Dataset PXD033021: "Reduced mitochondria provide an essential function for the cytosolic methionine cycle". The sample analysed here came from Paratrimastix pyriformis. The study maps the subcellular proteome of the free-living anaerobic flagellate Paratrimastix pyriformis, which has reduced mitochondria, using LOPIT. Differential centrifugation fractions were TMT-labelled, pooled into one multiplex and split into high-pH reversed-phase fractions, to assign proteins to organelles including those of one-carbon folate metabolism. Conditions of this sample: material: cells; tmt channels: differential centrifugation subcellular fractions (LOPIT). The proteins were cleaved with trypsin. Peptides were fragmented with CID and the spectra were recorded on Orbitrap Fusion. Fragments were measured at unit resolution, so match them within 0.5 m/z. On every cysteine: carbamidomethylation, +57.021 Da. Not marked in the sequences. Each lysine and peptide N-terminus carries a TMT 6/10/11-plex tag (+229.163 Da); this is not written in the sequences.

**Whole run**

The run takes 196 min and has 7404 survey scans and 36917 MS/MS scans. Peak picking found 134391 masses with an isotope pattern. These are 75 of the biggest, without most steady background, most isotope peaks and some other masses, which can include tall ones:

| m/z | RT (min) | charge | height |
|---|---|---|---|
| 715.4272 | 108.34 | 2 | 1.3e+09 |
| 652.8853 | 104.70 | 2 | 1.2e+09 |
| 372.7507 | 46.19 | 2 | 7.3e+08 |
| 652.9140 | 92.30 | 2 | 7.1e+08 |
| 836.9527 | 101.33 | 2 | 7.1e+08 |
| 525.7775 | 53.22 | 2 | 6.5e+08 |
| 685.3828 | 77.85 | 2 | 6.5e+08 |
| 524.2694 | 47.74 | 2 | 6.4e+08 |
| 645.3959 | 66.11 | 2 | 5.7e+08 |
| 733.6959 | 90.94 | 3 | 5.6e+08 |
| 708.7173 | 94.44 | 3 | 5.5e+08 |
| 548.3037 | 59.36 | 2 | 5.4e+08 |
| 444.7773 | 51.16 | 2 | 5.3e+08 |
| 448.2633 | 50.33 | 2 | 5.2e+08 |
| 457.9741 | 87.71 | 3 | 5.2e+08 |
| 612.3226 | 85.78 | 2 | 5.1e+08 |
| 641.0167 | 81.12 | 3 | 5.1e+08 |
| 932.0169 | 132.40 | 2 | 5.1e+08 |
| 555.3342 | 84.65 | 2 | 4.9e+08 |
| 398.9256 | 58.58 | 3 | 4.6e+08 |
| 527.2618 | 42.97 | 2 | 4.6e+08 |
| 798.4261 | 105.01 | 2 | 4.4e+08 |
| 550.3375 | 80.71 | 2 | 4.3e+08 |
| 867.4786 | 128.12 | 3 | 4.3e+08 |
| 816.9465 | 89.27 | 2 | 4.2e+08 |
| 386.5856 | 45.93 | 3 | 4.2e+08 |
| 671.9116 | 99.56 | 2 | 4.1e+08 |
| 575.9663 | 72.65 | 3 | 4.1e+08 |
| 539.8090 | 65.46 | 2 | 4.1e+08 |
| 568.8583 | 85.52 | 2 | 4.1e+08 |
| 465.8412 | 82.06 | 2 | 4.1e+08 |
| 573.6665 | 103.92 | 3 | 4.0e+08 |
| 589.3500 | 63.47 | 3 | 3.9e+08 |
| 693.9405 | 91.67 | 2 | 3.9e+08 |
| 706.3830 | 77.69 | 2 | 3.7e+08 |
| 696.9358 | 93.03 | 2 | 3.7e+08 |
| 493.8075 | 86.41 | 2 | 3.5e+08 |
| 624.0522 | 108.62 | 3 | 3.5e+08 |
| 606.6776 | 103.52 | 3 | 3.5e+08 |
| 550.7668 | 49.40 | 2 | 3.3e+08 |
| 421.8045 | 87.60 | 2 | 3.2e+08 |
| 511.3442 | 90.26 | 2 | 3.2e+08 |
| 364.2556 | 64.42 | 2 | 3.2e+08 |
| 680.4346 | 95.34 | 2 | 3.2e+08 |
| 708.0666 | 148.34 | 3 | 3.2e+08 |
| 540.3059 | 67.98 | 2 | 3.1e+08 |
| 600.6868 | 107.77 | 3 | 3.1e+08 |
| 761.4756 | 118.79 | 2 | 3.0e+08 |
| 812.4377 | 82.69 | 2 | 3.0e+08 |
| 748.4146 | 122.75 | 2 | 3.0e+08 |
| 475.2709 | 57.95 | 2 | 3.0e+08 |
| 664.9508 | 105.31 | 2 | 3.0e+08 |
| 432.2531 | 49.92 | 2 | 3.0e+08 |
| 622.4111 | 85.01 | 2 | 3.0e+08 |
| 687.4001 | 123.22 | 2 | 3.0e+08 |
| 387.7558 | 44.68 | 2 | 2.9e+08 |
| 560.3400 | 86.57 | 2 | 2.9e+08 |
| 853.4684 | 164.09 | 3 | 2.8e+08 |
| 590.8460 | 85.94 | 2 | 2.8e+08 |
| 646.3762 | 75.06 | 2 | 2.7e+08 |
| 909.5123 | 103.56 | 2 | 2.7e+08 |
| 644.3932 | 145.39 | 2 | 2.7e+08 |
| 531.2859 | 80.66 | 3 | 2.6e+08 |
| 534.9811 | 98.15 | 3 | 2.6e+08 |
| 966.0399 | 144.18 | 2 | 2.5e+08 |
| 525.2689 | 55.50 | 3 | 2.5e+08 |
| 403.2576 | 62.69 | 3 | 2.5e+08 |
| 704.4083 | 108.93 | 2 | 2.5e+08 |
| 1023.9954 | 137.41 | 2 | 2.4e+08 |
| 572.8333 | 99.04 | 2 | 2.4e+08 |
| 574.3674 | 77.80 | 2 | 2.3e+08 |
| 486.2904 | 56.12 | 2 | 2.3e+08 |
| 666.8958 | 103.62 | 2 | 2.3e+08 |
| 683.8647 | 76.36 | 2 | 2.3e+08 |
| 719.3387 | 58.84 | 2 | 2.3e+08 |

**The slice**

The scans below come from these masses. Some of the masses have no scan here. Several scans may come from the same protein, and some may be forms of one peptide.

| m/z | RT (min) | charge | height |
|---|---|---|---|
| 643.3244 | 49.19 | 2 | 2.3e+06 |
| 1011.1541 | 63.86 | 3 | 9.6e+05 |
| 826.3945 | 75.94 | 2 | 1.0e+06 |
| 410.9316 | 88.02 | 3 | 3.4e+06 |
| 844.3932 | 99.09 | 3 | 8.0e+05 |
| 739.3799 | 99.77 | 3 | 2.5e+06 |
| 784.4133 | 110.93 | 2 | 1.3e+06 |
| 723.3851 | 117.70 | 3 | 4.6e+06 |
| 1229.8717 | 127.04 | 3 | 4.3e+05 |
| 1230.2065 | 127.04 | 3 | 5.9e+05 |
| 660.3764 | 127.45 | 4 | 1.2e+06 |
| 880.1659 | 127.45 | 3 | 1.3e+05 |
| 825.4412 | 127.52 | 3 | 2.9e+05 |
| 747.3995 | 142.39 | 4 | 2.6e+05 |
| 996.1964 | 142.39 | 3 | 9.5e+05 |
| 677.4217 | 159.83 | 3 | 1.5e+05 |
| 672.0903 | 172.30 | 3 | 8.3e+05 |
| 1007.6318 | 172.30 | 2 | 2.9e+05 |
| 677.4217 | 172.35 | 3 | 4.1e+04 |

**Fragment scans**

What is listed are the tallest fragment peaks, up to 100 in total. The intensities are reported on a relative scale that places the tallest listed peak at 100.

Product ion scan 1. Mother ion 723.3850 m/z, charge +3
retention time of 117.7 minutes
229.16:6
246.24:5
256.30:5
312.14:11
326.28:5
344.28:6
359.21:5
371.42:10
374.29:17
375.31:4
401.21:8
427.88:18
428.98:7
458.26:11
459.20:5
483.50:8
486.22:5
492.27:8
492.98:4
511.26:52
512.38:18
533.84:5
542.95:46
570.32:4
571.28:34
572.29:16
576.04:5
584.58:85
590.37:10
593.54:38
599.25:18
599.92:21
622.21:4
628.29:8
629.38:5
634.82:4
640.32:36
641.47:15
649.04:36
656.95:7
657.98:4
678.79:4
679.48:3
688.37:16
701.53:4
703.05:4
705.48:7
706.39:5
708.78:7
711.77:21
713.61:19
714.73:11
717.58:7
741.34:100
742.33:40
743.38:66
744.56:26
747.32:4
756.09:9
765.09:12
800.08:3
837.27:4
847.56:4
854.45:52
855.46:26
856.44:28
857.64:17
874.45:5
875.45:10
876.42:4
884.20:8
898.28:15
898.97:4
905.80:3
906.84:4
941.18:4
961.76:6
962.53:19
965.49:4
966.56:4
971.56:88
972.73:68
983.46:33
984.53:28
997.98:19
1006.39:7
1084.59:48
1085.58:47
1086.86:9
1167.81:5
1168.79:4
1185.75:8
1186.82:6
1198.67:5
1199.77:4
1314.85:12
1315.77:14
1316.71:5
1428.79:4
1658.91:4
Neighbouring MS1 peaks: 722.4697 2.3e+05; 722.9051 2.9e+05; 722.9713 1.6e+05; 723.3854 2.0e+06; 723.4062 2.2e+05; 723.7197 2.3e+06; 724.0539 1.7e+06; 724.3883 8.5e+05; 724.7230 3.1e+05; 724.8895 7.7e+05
Assigned peaks: 246.24 (y(2)), 374.29 (y(3)), 511.26 (y(4)), 256.30 (y(4)²⁺), 640.32 (y(5)), 741.34 (y(6)), 371.42 (y(6)²⁺), 854.45 (y(7)), 427.88 (y(7)²⁺), 983.46 (y(8)), 492.27 (y(8)²⁺), 599.25 (y(10)²⁺), 656.95 (y(11)²⁺), 713.61 (y(12)²⁺), 359.21 (b(1)), 458.26 (b(2)), 628.29 (b(4)), 743.38 (b(5)), 856.44 (b(6)), 971.56 (b(7)), 1185.75 (b(9)), 593.54 (b(9)²⁺), 765.09 (b(12)²⁺), 898.28 (b(14)²⁺), 997.98 (b(16)²⁺), 229.16 (y(2)-NH3), 622.21 (y(5)-H2O), 965.49 (y(8)-H2O), 590.37 (y(10)-H2O²⁺), 584.58 (b(9)-H2O²⁺), 649.04 (b(10)-H2O²⁺), 756.09 (b(12)-H2O²⁺), 542.95 (y(9)²⁺ or b(8)²⁺), 571.28 (b(3) or y(15)³⁺), 1084.59 (b(8) or y(9)), 375.31 (y(3) M+1), 512.38 (y(4) M+1), 641.47 (y(5) M+1), 742.33 (y(6) M+1), 744.56 (b(5) M+1), 855.46 (y(7) M+1), 857.64 (b(6) M+1), 972.73 (b(7) M+1), 1186.82 (b(9) M+1)
Candidate: EVLGDLDLTEITEHQAR
Conf.: 99%
Source protein: OV-16 antigen (PAPYR_2988, A0ABQ8UNK3)

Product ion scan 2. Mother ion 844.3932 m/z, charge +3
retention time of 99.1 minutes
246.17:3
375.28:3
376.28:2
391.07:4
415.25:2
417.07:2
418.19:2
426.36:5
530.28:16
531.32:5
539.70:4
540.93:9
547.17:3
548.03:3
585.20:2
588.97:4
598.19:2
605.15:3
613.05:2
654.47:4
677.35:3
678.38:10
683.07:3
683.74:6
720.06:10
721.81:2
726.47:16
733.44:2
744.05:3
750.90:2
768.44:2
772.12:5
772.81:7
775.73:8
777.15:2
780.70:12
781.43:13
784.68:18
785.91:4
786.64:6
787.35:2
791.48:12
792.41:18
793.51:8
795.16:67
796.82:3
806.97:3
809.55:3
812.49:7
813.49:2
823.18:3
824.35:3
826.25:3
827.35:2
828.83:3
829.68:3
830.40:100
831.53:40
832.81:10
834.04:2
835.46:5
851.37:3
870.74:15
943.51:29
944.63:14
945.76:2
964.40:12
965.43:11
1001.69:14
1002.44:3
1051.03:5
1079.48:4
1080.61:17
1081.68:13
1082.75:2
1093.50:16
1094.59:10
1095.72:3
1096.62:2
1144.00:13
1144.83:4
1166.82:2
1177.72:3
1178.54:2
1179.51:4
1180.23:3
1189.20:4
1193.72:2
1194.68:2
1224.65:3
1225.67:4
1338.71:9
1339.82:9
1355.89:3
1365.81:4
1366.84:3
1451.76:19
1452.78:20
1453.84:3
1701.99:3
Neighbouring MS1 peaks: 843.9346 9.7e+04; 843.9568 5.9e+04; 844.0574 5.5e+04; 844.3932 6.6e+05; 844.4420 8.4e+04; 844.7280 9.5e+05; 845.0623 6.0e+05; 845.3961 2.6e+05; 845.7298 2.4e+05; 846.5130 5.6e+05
Assigned peaks: 246.17 (y(2)), 375.28 (y(3)), 733.44 (y(6)), 830.40 (y(7)), 943.51 (y(8)), 1080.61 (y(9)), 540.93 (y(9)²⁺), 1193.72 (y(10)), 654.47 (y(11)²⁺), 720.06 (y(12)²⁺), 784.68 (y(13)²⁺), 870.74 (y(15)²⁺), 1001.69 (y(17)²⁺), 415.25 (b(2)), 530.28 (b(3)), 677.35 (b(4)), 792.41 (b(5)), 964.40 (b(7)), 1093.50 (b(8)), 1224.65 (b(9)), 1338.71 (b(10)), 1451.76 (b(11)), 726.47 (b(11)²⁺), 795.16 (b(12)²⁺), 851.37 (b(13)²⁺), 1144.00 (b(18)²⁺), 812.49 (y(7)-H2O), 531.32 (b(3) M+1), 793.51 (b(5) M+1), 831.53 (y(7) M+1), 944.63 (y(8) M+1), 1081.68 (y(9) M+1), 1194.68 (y(10) M+1), 1339.82 (b(10) M+1), 1452.78 (b(11) M+1)
Candidate: NADFDGDEMNLHLPQTEEAR
Conf.: 99%
Source protein: DNA-directed RNA polymerase subunit (PAPYR_1199, A0ABQ8UWU1)

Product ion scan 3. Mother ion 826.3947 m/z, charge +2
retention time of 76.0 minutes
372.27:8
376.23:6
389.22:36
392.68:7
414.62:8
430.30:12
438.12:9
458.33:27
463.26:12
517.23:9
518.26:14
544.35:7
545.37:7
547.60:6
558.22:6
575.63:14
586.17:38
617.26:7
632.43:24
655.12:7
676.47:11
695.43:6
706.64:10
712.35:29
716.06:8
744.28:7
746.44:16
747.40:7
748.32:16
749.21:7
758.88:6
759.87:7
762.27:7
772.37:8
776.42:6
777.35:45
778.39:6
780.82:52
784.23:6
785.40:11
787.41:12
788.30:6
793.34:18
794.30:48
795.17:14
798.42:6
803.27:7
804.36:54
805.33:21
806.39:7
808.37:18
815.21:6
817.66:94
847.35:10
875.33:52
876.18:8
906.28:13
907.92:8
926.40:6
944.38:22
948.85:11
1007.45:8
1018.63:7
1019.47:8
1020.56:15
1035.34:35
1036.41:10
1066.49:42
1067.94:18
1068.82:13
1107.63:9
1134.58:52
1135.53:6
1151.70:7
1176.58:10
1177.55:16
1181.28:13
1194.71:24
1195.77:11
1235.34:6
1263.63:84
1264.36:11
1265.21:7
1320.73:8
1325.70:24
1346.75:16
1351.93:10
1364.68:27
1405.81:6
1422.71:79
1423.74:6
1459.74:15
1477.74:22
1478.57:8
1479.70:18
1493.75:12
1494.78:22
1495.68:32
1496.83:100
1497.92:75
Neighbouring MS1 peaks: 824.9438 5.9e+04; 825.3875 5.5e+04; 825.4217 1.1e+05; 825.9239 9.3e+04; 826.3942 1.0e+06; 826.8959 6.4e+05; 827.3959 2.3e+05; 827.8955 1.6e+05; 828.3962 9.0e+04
Assigned peaks: none
Candidate: unidentified

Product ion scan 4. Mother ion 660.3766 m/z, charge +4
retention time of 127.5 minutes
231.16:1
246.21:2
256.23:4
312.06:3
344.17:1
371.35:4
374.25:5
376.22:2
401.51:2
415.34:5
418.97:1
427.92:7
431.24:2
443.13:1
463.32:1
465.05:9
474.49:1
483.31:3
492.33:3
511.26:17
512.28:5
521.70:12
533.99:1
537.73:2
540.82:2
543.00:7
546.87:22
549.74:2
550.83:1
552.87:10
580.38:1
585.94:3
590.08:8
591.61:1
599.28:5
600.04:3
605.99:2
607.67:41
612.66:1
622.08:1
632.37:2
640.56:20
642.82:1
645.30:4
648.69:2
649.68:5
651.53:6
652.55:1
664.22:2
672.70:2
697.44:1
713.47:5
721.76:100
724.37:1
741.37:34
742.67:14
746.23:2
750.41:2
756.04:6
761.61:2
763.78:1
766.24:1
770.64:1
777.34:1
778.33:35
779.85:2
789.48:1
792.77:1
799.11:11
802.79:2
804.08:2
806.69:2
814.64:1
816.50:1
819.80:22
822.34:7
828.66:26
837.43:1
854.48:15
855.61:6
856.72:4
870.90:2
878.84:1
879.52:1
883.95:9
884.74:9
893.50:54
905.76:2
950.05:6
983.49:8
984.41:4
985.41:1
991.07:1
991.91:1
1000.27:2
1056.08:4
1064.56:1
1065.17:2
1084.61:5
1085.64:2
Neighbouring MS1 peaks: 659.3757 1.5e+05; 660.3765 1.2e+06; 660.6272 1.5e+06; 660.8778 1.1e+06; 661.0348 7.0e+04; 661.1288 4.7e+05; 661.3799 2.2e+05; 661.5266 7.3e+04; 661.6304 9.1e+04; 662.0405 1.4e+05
Relative to scan 1, the neutral mass is about 470.34 Da heavier. Recurring here: that scan's y(4), y(4)²⁺, y(6), y(7), y(8), y(8)²⁺, y(10)²⁺ and y(12)²⁺. Moved by the same mass, divided by the ion's charge: scan 1's b(9)²⁺ to 828.66 (b(11)²⁺ here).
Assigned peaks: 374.25 (y(3)), 511.26 (y(4)), 256.23 (y(4)²⁺), 741.37 (y(6)), 854.48 (y(7)), 983.49 (y(8)), 492.33 (y(8)²⁺), 1084.61 (y(9)), 543.00 (y(9)²⁺), 599.28 (y(10)²⁺), 713.47 (y(12)²⁺), 415.34 (b(3)²⁺), 465.05 (b(4)²⁺), 521.70 (b(5)²⁺), 607.67 (b(7)²⁺), 721.76 (b(9)²⁺), 778.33 (b(10)²⁺), 828.66 (b(11)²⁺), 893.50 (b(12)²⁺), 819.80 (b(11)-H2O²⁺), 883.95 (b(12)-H2O²⁺), 512.28 (y(4) M+1), 855.61 (y(7) M+1), 984.41 (y(8) M+1), 1085.64 (y(9) M+1)
Candidate: LKEVLGDLDLTEITEHQAR
Conf.: 99%
Source protein: OV-16 antigen (PAPYR_2988, A0ABQ8UNK3)

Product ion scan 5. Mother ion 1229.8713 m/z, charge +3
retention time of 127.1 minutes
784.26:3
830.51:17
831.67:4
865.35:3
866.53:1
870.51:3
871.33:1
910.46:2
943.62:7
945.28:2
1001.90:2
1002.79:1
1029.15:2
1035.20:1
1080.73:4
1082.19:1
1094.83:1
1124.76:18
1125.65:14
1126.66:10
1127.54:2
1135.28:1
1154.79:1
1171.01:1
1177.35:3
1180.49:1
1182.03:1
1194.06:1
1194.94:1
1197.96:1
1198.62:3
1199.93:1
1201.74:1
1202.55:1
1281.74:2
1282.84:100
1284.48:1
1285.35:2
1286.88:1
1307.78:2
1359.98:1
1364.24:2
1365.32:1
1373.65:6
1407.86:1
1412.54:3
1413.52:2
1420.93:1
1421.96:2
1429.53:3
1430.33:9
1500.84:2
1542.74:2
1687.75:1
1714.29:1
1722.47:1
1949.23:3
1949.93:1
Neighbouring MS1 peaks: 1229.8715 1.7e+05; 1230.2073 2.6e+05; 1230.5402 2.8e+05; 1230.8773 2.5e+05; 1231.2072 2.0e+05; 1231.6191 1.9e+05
Against scan 2, the neutral mass is about 1156.43 Da heavier. Shared peaks include that scan's y(7), y(8), y(9), y(15)²⁺ and y(17)²⁺.
Assigned peaks: 830.51 (y(7)), 943.62 (y(8)), 1080.73 (y(9)), 870.51 (y(15)²⁺), 1001.90 (y(17)²⁺), 1412.54 (y(24)²⁺), 1364.24 (b(21)-H2O²⁺), 831.67 (y(7) M+1)
Candidate: FNVCDCTPYNADFDGDEMNLHLPQTEEAR
Conf.: 90%
Source protein: DNA-directed RNA polymerase subunit (PAPYR_1199, A0ABQ8UWU1)

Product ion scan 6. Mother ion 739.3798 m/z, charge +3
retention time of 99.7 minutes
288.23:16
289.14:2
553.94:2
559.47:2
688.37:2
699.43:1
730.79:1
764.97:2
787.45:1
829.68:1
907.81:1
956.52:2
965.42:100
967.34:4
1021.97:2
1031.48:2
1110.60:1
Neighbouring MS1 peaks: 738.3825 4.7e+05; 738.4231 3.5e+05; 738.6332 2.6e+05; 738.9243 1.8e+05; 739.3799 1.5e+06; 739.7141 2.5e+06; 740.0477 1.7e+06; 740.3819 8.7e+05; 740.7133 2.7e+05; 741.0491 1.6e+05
Assigned peaks: 288.23 (y(2)), 1110.60 (y(9)), 764.97 (y(12)²⁺), 688.37 (b(4)), 787.45 (b(5)), 965.42 (b(14)²⁺)
Candidate: SIEEVYRPSSCYIDIR
Conf.: 90%
Source protein: DNA-directed RNA polymerase subunit (PAPYR_1199, A0ABQ8UWU1)

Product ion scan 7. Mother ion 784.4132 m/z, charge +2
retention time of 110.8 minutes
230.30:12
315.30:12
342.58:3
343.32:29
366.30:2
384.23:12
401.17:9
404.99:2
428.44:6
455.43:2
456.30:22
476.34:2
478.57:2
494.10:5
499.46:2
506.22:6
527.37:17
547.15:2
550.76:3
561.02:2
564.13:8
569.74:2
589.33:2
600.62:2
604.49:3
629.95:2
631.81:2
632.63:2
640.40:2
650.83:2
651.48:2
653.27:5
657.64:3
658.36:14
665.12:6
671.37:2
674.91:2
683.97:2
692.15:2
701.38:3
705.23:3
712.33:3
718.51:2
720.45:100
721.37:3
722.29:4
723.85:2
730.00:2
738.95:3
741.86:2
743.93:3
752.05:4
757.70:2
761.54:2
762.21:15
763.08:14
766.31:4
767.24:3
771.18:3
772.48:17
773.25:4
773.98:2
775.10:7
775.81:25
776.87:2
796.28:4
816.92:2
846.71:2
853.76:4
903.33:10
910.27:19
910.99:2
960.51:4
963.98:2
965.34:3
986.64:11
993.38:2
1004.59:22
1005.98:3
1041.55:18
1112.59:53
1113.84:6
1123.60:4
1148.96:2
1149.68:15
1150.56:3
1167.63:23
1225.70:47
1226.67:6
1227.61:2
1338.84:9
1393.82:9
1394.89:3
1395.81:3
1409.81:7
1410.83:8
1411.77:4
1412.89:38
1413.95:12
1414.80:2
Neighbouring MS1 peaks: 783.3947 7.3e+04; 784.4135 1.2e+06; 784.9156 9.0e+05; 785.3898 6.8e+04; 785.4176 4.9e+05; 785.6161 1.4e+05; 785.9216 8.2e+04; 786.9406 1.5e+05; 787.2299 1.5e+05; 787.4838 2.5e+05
Assigned peaks: 401.17 (y(3)), 564.13 (y(4)), 796.28 (y(6)), 910.27 (y(7)), 1041.55 (y(8)), 1112.59 (y(9)), 1225.70 (y(10)), 343.32 (b(1)), 456.30 (b(2)), 527.37 (b(3)), 658.36 (b(4)), 772.48 (b(5)), 903.33 (b(6)), 1004.59 (b(7)), 1167.63 (b(8)), 1393.82 (b(10)), 384.23 (y(3)-NH3), 640.40 (b(4)-H2O), 986.64 (b(7)-H2O), 1149.68 (b(8)-H2O), 315.30 (a(1)), 428.44 (a(2)), 499.46 (a(3)), 1226.67 (y(10) M+1), 1394.89 (b(10) M+1)
Candidate: LIAMNMTYPER
Conf.: 99%
Source protein: DNA-directed RNA polymerase subunit (PAPYR_1199, A0ABQ8UWU1)

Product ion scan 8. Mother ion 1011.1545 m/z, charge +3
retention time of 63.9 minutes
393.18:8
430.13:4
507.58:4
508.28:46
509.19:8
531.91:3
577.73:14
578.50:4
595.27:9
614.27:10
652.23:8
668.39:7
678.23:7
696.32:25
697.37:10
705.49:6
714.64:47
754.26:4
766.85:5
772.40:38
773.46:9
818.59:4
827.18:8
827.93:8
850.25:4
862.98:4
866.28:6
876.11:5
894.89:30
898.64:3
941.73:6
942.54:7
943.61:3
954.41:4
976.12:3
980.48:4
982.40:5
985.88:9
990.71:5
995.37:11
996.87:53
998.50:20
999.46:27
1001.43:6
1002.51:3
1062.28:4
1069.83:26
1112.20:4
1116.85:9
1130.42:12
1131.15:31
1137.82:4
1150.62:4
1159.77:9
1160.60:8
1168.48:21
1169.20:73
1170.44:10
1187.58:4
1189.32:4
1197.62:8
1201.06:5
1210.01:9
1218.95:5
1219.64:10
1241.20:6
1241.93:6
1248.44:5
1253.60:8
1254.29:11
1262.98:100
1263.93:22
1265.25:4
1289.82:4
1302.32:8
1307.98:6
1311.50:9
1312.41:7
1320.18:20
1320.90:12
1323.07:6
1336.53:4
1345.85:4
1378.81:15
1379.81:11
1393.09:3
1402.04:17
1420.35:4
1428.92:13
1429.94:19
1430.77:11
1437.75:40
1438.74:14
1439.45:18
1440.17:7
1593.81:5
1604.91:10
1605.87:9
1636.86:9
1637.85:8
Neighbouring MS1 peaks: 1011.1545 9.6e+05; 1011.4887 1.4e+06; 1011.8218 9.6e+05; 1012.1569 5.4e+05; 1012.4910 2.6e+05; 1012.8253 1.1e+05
Assigned peaks: 614.27 (y(6)), 772.40 (y(8)), 998.50 (y(10)), 577.73 (y(11)²⁺), 714.64 (y(14)²⁺), 862.98 (y(17)²⁺), 898.64 (y(18)²⁺), 985.88 (y(20)²⁺), 1069.83 (y(22)²⁺), 1168.48 (y(24)²⁺), 1262.98 (y(26)²⁺), 1320.18 (y(27)²⁺), 393.18 (b(1)), 508.28 (b(2)), 595.27 (b(3)), 696.32 (b(4)), 1378.81 (b(12)), 1604.91 (b(14)), 1130.42 (b(20)²⁺), 980.48 (y(10)-H2O), 668.39 (a(4)), 1210.01 (b(22)²⁺ or y(25)-H2O²⁺), 509.19 (b(2) M+1), 773.46 (y(8) M+1), 1379.81 (b(12) M+1), 1605.87 (b(14) M+1)
Candidate: YDSTPTPASSAAPEGSERPEGTPSSPAR
Conf.: 99%
Source protein: Uncharacterized protein (PAPYR_909, A0ABQ8UX13)

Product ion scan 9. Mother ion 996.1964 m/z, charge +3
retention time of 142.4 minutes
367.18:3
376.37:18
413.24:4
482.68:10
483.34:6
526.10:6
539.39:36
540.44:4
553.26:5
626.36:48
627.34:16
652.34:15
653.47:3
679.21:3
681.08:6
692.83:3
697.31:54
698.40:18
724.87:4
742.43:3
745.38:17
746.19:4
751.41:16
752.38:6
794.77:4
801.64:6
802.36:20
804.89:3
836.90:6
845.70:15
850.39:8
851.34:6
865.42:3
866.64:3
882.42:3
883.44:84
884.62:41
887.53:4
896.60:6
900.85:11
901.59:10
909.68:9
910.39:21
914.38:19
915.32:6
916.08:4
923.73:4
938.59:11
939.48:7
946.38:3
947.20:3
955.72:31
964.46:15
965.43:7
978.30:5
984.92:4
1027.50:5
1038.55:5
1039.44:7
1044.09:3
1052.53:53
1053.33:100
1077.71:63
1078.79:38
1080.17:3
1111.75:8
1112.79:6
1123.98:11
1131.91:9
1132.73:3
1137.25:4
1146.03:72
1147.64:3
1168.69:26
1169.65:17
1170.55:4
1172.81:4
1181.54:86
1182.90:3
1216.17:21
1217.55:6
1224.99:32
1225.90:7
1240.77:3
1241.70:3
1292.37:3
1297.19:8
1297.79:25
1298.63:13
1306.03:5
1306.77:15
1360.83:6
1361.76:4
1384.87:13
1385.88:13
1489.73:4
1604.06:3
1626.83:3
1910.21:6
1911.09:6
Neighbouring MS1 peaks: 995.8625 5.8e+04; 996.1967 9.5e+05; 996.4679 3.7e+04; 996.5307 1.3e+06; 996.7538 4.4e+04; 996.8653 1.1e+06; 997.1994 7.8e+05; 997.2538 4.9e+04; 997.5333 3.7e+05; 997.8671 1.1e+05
Assigned peaks: 376.37 (y(1)), 539.39 (y(2)), 626.36 (y(3)), 697.31 (y(4)), 883.44 (y(5)), 1111.75 (y(7)), 1168.69 (y(8)), 1297.79 (y(9)), 1384.87 (y(10)), 1626.83 (y(12)), 955.72 (y(15)²⁺), 367.18 (b(1)), 553.26 (b(2)), 652.34 (b(3)), 751.41 (b(4)), 850.39 (b(5)), 964.46 (b(6)), 482.68 (b(6)²⁺), 1077.71 (b(7)), 1360.83 (b(10)), 681.08 (b(10)²⁺), 1489.73 (b(11)), 745.38 (b(11)²⁺), 802.36 (b(12)²⁺), 845.70 (b(13)²⁺), 910.39 (b(14)²⁺), 938.59 (b(15)²⁺), 1052.53 (b(17)²⁺), 1146.03 (b(18)²⁺), 1181.54 (b(19)²⁺), 1224.99 (b(20)²⁺), 540.44 (y(2) M+1), 627.34 (y(3) M+1), 653.47 (b(3) M+1), 698.40 (y(4) M+1), 752.38 (b(4) M+1), 884.62 (y(5) M+1), 965.43 (b(6) M+1), 1078.79 (b(7) M+1), 1112.79 (y(7) M+1), 1169.65 (y(8) M+1), 1298.63 (y(9) M+1), 1361.76 (b(10) M+1), 1385.88 (y(10) M+1)
Candidate: HWVVVNIPADELSEGDIWASYK
Conf.: 99%
Source protein: OV-16 antigen (PAPYR_2988, A0ABQ8UNK3)

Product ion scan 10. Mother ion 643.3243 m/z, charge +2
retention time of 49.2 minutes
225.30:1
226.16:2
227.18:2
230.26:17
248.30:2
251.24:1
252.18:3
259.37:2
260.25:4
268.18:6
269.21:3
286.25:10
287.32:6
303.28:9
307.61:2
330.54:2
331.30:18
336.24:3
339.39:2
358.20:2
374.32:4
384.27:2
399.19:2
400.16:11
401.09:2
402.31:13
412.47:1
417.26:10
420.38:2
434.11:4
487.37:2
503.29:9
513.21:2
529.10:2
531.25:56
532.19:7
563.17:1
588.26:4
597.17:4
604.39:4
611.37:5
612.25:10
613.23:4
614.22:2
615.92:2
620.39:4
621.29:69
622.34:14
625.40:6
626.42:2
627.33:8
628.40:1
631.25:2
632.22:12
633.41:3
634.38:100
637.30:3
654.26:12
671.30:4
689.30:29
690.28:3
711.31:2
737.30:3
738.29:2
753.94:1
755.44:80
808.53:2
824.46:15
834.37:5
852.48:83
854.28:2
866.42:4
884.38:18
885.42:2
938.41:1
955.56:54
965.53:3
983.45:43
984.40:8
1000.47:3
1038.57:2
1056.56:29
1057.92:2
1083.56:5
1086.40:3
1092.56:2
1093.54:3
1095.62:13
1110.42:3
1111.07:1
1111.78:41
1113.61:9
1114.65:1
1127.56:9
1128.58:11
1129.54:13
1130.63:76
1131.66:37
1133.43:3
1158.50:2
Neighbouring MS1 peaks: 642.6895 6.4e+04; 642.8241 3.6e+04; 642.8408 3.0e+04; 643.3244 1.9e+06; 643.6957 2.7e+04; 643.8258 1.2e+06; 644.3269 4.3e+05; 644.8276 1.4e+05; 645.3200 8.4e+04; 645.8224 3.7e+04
Assigned peaks: 434.11 (y(3)), 597.17 (y(4)), 654.26 (y(5)), 755.44 (y(6)), 884.38 (y(7)), 955.56 (y(8)), 331.30 (b(1)), 402.31 (b(2)), 531.25 (b(3)), 632.22 (b(4)), 689.30 (b(5)), 852.48 (b(6)), 983.45 (b(7)), 1111.78 (b(8)), 286.25 (y(2)-NH3), 417.26 (y(3)-NH3), 637.30 (y(5)-NH3), 737.30 (y(6)-H2O), 866.42 (y(7)-H2O), 671.30 (b(5)-H2O), 834.37 (b(6)-H2O), 965.53 (b(7)-H2O), 1093.54 (b(8)-H2O), 374.32 (a(2)), 503.29 (a(3)), 604.39 (a(4)), 824.46 (a(6)), 1083.56 (a(8)), 303.28 (y(2) or a(1)), 634.38 (precursor-H2O²⁺), 532.19 (b(3) M+1), 633.41 (b(4) M+1), 690.28 (b(5) M+1), 885.42 (y(7) M+1), 984.40 (b(7) M+1)
Candidate: TAETGYMQR
Conf.: 99%
Source protein: DNA-directed RNA polymerase subunit (PAPYR_1199, A0ABQ8UWU1)

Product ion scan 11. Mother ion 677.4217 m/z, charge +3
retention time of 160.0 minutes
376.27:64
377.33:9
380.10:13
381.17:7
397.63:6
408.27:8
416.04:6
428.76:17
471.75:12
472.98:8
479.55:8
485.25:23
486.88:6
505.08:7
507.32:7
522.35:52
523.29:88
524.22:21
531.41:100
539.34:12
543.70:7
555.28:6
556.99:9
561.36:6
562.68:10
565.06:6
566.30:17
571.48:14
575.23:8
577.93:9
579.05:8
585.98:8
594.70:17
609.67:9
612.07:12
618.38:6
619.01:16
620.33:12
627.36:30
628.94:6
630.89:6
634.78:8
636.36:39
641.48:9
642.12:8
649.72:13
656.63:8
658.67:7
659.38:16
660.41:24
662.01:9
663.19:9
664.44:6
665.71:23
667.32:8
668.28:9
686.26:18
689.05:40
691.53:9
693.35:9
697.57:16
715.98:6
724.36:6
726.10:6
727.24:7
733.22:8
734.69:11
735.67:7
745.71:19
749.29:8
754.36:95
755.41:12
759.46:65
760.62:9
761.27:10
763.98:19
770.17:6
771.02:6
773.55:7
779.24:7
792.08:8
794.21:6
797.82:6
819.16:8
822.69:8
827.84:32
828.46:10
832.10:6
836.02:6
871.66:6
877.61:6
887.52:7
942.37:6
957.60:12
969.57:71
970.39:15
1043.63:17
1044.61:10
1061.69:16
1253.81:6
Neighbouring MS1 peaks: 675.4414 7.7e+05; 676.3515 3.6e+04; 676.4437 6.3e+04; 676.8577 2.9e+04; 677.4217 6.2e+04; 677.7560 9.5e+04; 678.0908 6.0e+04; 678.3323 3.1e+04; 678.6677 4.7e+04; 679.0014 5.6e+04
Assigned peaks: 376.27 (y(1)), 523.29 (y(2)), 693.35 (y(4)), 1061.69 (y(8)), 531.41 (y(8)²⁺), 686.26 (y(11)²⁺), 660.41 (b(4)), 759.46 (b(5)), 969.57 (b(7)), 485.25 (b(7)²⁺), 619.01 (b(10)²⁺), 754.36 (b(13)²⁺), 827.84 (b(14)²⁺), 618.38 (y(3)-H2O), 522.35 (y(8)-H2O²⁺), 1253.81 (y(10)-H2O), 689.05 (b(12)-H2O²⁺), 819.16 (b(14)-H2O²⁺), 636.36 (y(3) or y(10)²⁺), 377.33 (y(1) M+1), 524.22 (y(2) M+1), 760.62 (b(5) M+1), 970.39 (b(7) M+1)
Candidate: IIM(ox)GVPIPLGTGLFK
Conf.: 99%
Source protein: DNA-directed RNA polymerase subunit (PAPYR_1199, A0ABQ8UWU1)

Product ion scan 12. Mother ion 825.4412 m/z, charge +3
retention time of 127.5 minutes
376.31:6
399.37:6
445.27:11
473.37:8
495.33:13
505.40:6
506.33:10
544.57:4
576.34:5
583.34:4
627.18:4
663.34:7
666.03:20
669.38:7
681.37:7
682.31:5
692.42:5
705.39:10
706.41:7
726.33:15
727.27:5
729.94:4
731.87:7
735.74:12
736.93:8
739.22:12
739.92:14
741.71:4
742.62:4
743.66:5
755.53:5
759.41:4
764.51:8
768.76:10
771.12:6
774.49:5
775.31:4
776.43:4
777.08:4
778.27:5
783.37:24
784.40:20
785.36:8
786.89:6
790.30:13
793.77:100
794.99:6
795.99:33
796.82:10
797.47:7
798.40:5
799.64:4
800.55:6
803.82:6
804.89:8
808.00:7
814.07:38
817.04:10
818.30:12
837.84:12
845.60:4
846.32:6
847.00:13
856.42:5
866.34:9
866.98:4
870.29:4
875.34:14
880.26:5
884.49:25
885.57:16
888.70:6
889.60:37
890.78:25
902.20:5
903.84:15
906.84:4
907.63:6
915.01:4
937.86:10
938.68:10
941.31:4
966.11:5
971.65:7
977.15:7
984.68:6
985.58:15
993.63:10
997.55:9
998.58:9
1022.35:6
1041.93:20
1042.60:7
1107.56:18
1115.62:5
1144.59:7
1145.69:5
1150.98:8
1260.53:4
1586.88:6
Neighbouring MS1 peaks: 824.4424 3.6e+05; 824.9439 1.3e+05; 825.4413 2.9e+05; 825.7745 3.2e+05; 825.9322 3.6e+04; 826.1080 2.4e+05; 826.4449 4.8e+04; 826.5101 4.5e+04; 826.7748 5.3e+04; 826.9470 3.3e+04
Assigned peaks: 506.33 (y(4)), 669.38 (y(5)), 726.33 (y(6)), 783.37 (y(7)), 884.49 (y(8)), 997.55 (y(9)), 1144.59 (y(10)), 793.77 (y(14)²⁺), 495.33 (b(3)), 705.39 (b(5)), 889.60 (b(7)), 445.27 (b(7)²⁺), 666.03 (b(11)²⁺), 795.99 (b(13)²⁺), 875.34 (b(15)²⁺), 903.84 (b(16)²⁺), 1041.93 (b(18)²⁺), 1107.56 (b(19)²⁺), 800.55 (b(6)-H2O), 727.27 (y(6) M+1), 890.78 (b(7) M+1), 1145.69 (y(10) M+1)
Candidate: HGAPLIAPTQDFLTGGYLMSR
Conf.: 99%
Source protein: DNA-directed RNA polymerase subunit (PAPYR_1199, A0ABQ8UWU1)

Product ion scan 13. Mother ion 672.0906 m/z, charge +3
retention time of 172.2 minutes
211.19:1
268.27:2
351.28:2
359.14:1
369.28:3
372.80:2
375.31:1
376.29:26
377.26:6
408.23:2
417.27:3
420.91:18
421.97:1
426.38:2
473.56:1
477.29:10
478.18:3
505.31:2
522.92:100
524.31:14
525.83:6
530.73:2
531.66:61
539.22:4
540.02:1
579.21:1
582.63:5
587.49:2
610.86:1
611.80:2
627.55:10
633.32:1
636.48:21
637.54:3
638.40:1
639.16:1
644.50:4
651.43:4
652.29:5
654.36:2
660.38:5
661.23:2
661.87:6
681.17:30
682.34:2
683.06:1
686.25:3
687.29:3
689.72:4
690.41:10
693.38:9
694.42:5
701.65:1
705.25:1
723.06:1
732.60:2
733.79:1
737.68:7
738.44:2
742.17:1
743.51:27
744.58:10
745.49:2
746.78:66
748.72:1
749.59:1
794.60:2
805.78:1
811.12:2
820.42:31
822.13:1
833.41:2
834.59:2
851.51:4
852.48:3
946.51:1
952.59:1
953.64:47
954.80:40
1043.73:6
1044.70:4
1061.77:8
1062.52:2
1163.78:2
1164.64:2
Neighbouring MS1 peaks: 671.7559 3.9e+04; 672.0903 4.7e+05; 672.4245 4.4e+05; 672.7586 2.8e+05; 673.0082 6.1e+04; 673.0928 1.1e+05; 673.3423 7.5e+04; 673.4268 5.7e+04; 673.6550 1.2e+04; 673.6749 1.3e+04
Against scan 11, the neutral mass is about 15.99 Da lighter. Shared peaks include that scan's y(1), y(4), y(8) and y(8)²⁺. Moved by the same mass, divided by the ion's charge: scan 11's b(4) to 644.50, b(5) to 743.51, b(7) to 953.64, b(7)²⁺ to 477.29, b(13)²⁺ to 746.78.
Assigned peaks: 376.29 (y(1)), 636.48 (y(3)), 693.38 (y(4)), 794.60 (y(5)), 851.51 (y(6)), 426.38 (y(6)²⁺), 1061.77 (y(8)), 531.66 (y(8)²⁺), 644.50 (b(4)), 743.51 (b(5)), 420.91 (b(6)²⁺), 953.64 (b(7)), 477.29 (b(7)²⁺), 525.83 (b(8)²⁺), 1163.78 (b(9)), 582.63 (b(9)²⁺), 690.41 (b(12)²⁺), 746.78 (b(13)²⁺), 820.42 (b(14)²⁺), 627.55 (y(10)-H2O²⁺), 681.17 (b(12)-H2O²⁺), 737.68 (b(13)-H2O²⁺), 811.12 (b(14)-H2O²⁺), 377.26 (y(1) M+1), 637.54 (y(3) M+1), 694.42 (y(4) M+1), 744.58 (b(5) M+1)
Candidate: IIMGVPIPLGTGLFK
Conf.: 99%
Source protein: DNA-directed RNA polymerase subunit (PAPYR_1199, A0ABQ8UWU1)

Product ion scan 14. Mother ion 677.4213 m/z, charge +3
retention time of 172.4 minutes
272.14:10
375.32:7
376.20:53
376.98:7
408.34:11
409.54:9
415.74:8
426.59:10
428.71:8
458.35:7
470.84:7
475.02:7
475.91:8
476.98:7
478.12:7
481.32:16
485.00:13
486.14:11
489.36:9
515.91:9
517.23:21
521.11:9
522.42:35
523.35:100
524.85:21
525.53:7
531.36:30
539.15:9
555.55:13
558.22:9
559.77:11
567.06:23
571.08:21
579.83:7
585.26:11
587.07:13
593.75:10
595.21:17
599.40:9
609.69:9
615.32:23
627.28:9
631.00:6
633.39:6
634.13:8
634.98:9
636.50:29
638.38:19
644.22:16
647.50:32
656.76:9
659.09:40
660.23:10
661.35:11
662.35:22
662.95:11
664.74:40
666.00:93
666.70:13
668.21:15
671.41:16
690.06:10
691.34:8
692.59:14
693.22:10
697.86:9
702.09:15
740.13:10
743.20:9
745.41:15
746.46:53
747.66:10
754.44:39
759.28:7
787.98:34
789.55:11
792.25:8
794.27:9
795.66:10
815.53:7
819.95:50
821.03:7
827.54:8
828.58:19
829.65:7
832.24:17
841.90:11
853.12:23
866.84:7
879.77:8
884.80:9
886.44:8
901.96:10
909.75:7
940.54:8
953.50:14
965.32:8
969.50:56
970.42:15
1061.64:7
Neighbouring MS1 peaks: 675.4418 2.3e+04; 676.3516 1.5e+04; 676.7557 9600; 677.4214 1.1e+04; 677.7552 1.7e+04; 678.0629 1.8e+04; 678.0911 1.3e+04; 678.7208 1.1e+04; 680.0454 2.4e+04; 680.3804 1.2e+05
The same precursor as scan 11, but 12 min later. Shared peaks include that scan's b(5), b(7), b(13)²⁺, y(1), y(2), y(8) and y(8)²⁺.
Assigned peaks: 376.20 (y(1)), 523.35 (y(2)), 1061.64 (y(8)), 531.36 (y(8)²⁺), 787.98 (y(13)²⁺), 759.28 (b(5)), 969.50 (b(7)), 697.86 (b(12)²⁺), 754.44 (b(13)²⁺), 636.50 (y(3) or y(10)²⁺), 970.42 (b(7) M+1)
Candidate: IIM(ox)GVPIPLGTGLFK
Conf.: 99%
Source protein: DNA-directed RNA polymerase subunit (PAPYR_1199, A0ABQ8UWU1)

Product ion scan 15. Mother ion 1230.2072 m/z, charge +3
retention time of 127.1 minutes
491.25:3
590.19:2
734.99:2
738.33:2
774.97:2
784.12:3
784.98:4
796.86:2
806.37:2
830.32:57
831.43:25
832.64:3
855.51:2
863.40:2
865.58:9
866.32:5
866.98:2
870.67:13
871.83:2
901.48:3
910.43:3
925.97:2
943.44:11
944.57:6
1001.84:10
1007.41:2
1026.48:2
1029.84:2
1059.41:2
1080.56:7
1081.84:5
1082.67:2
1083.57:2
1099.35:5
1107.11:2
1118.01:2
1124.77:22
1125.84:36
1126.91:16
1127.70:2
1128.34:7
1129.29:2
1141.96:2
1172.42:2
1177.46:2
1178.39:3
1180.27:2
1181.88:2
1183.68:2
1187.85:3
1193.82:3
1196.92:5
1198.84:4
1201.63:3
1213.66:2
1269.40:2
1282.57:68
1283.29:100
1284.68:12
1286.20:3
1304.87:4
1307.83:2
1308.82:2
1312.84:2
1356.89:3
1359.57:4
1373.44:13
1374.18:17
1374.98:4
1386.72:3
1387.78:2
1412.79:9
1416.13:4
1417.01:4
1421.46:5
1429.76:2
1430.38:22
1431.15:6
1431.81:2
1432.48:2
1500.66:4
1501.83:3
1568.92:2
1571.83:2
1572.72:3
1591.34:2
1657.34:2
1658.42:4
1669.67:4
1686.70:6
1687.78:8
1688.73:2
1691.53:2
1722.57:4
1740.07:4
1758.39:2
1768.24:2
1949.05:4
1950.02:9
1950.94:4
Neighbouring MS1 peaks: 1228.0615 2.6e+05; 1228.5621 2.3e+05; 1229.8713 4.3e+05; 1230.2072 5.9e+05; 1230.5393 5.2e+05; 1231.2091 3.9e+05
Assigned peaks: 830.32 (y(7)), 943.44 (y(8)), 1080.56 (y(9)), 1193.82 (y(10)), 1307.83 (y(11)), 870.67 (y(15)²⁺), 1001.84 (y(17)²⁺), 491.25 (b(2)), 865.58 (b(5)), 1386.72 (b(9)), 1500.66 (b(10)), 1571.83 (b(11)), 1686.70 (b(12)), 1125.84 (b(17)²⁺), 1373.44 (b(21)²⁺), 1429.76 (b(22)²⁺), 1669.67 (b(12)-NH3), 831.43 (y(7) M+1), 944.57 (y(8) M+1), 1308.82 (y(11) M+1), 1387.78 (b(9) M+1), 1501.83 (b(10) M+1)
Candidate: FNVCDCTPYNADFDGDEMNLHLPQTEEAR with an M+1 precursor
Conf.: 80%
Lower-ranked matches: FNVCDCTPYNADFDGDEMN(deam)LHLPQTEEAR, 20%
Deamidation and a 13C precursor both add about 1 Da.
Source protein: DNA-directed RNA polymerase subunit (PAPYR_1199, A0ABQ8UWU1)

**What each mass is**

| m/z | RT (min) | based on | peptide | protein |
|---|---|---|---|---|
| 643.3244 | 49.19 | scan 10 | TAETGYMQR | DNA-directed RNA polymerase subunit (A0ABQ8UWU1) |
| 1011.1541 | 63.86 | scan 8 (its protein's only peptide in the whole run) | YDSTPTPASSAAPEGSERPEGTPSSPAR | Uncharacterized protein (A0ABQ8UX13) (rests on one peptide) |
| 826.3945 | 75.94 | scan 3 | no label | - |
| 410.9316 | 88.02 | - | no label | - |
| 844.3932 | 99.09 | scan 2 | NADFDGDEMNLHLPQTEEAR | DNA-directed RNA polymerase subunit (A0ABQ8UWU1) |
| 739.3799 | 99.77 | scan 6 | SIEEVYRPSSCYIDIR | DNA-directed RNA polymerase subunit (A0ABQ8UWU1) |
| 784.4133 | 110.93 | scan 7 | LIAMNMTYPER | DNA-directed RNA polymerase subunit (A0ABQ8UWU1) |
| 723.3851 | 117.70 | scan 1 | EVLGDLDLTEITEHQAR | OV-16 antigen (A0ABQ8UNK3) |
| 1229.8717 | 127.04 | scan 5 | FNVCDCTPYNADFDGDEMNLHLPQTEEAR | DNA-directed RNA polymerase subunit (A0ABQ8UWU1) |
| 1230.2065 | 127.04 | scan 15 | FNVCDCTPYNADFDGDEMNLHLPQTEEAR with an M+1 precursor (uncertain) | DNA-directed RNA polymerase subunit (A0ABQ8UWU1) |
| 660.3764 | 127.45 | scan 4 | LKEVLGDLDLTEITEHQAR | OV-16 antigen (A0ABQ8UNK3) |
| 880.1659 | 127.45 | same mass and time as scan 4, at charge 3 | LKEVLGDLDLTEITEHQAR | OV-16 antigen (A0ABQ8UNK3) |
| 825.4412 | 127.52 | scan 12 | HGAPLIAPTQDFLTGGYLMSR | DNA-directed RNA polymerase subunit (A0ABQ8UWU1) |
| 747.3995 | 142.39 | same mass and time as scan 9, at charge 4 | HWVVVNIPADELSEGDIWASYK | OV-16 antigen (A0ABQ8UNK3) |
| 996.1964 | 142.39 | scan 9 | HWVVVNIPADELSEGDIWASYK | OV-16 antigen (A0ABQ8UNK3) |
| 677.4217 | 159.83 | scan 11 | IIM(ox)GVPIPLGTGLFK | DNA-directed RNA polymerase subunit (A0ABQ8UWU1) |
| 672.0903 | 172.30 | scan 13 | IIMGVPIPLGTGLFK | DNA-directed RNA polymerase subunit (A0ABQ8UWU1) |
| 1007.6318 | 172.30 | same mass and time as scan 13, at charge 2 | IIMGVPIPLGTGLFK | DNA-directed RNA polymerase subunit (A0ABQ8UWU1) |
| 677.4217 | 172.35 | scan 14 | IIM(ox)GVPIPLGTGLFK | DNA-directed RNA polymerase subunit (A0ABQ8UWU1) |

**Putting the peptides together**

- Scans 1, 4 and 9: 3 peptides of OV-16 antigen (PAPYR_2988, A0ABQ8UNK3). These scans cover residues 27-45 and 103-124 of its 3983 residues.
- Scans 2, 5, 6, 7, 10, 11, 12, 13, 14 and 15: 7 peptides of DNA-directed RNA polymerase subunit (PAPYR_1199, A0ABQ8UWU1). These scans cover residues 375-385, 477-505, 523-543, 880-888, 1174-1189 and 1407-1421 of its 1470 residues.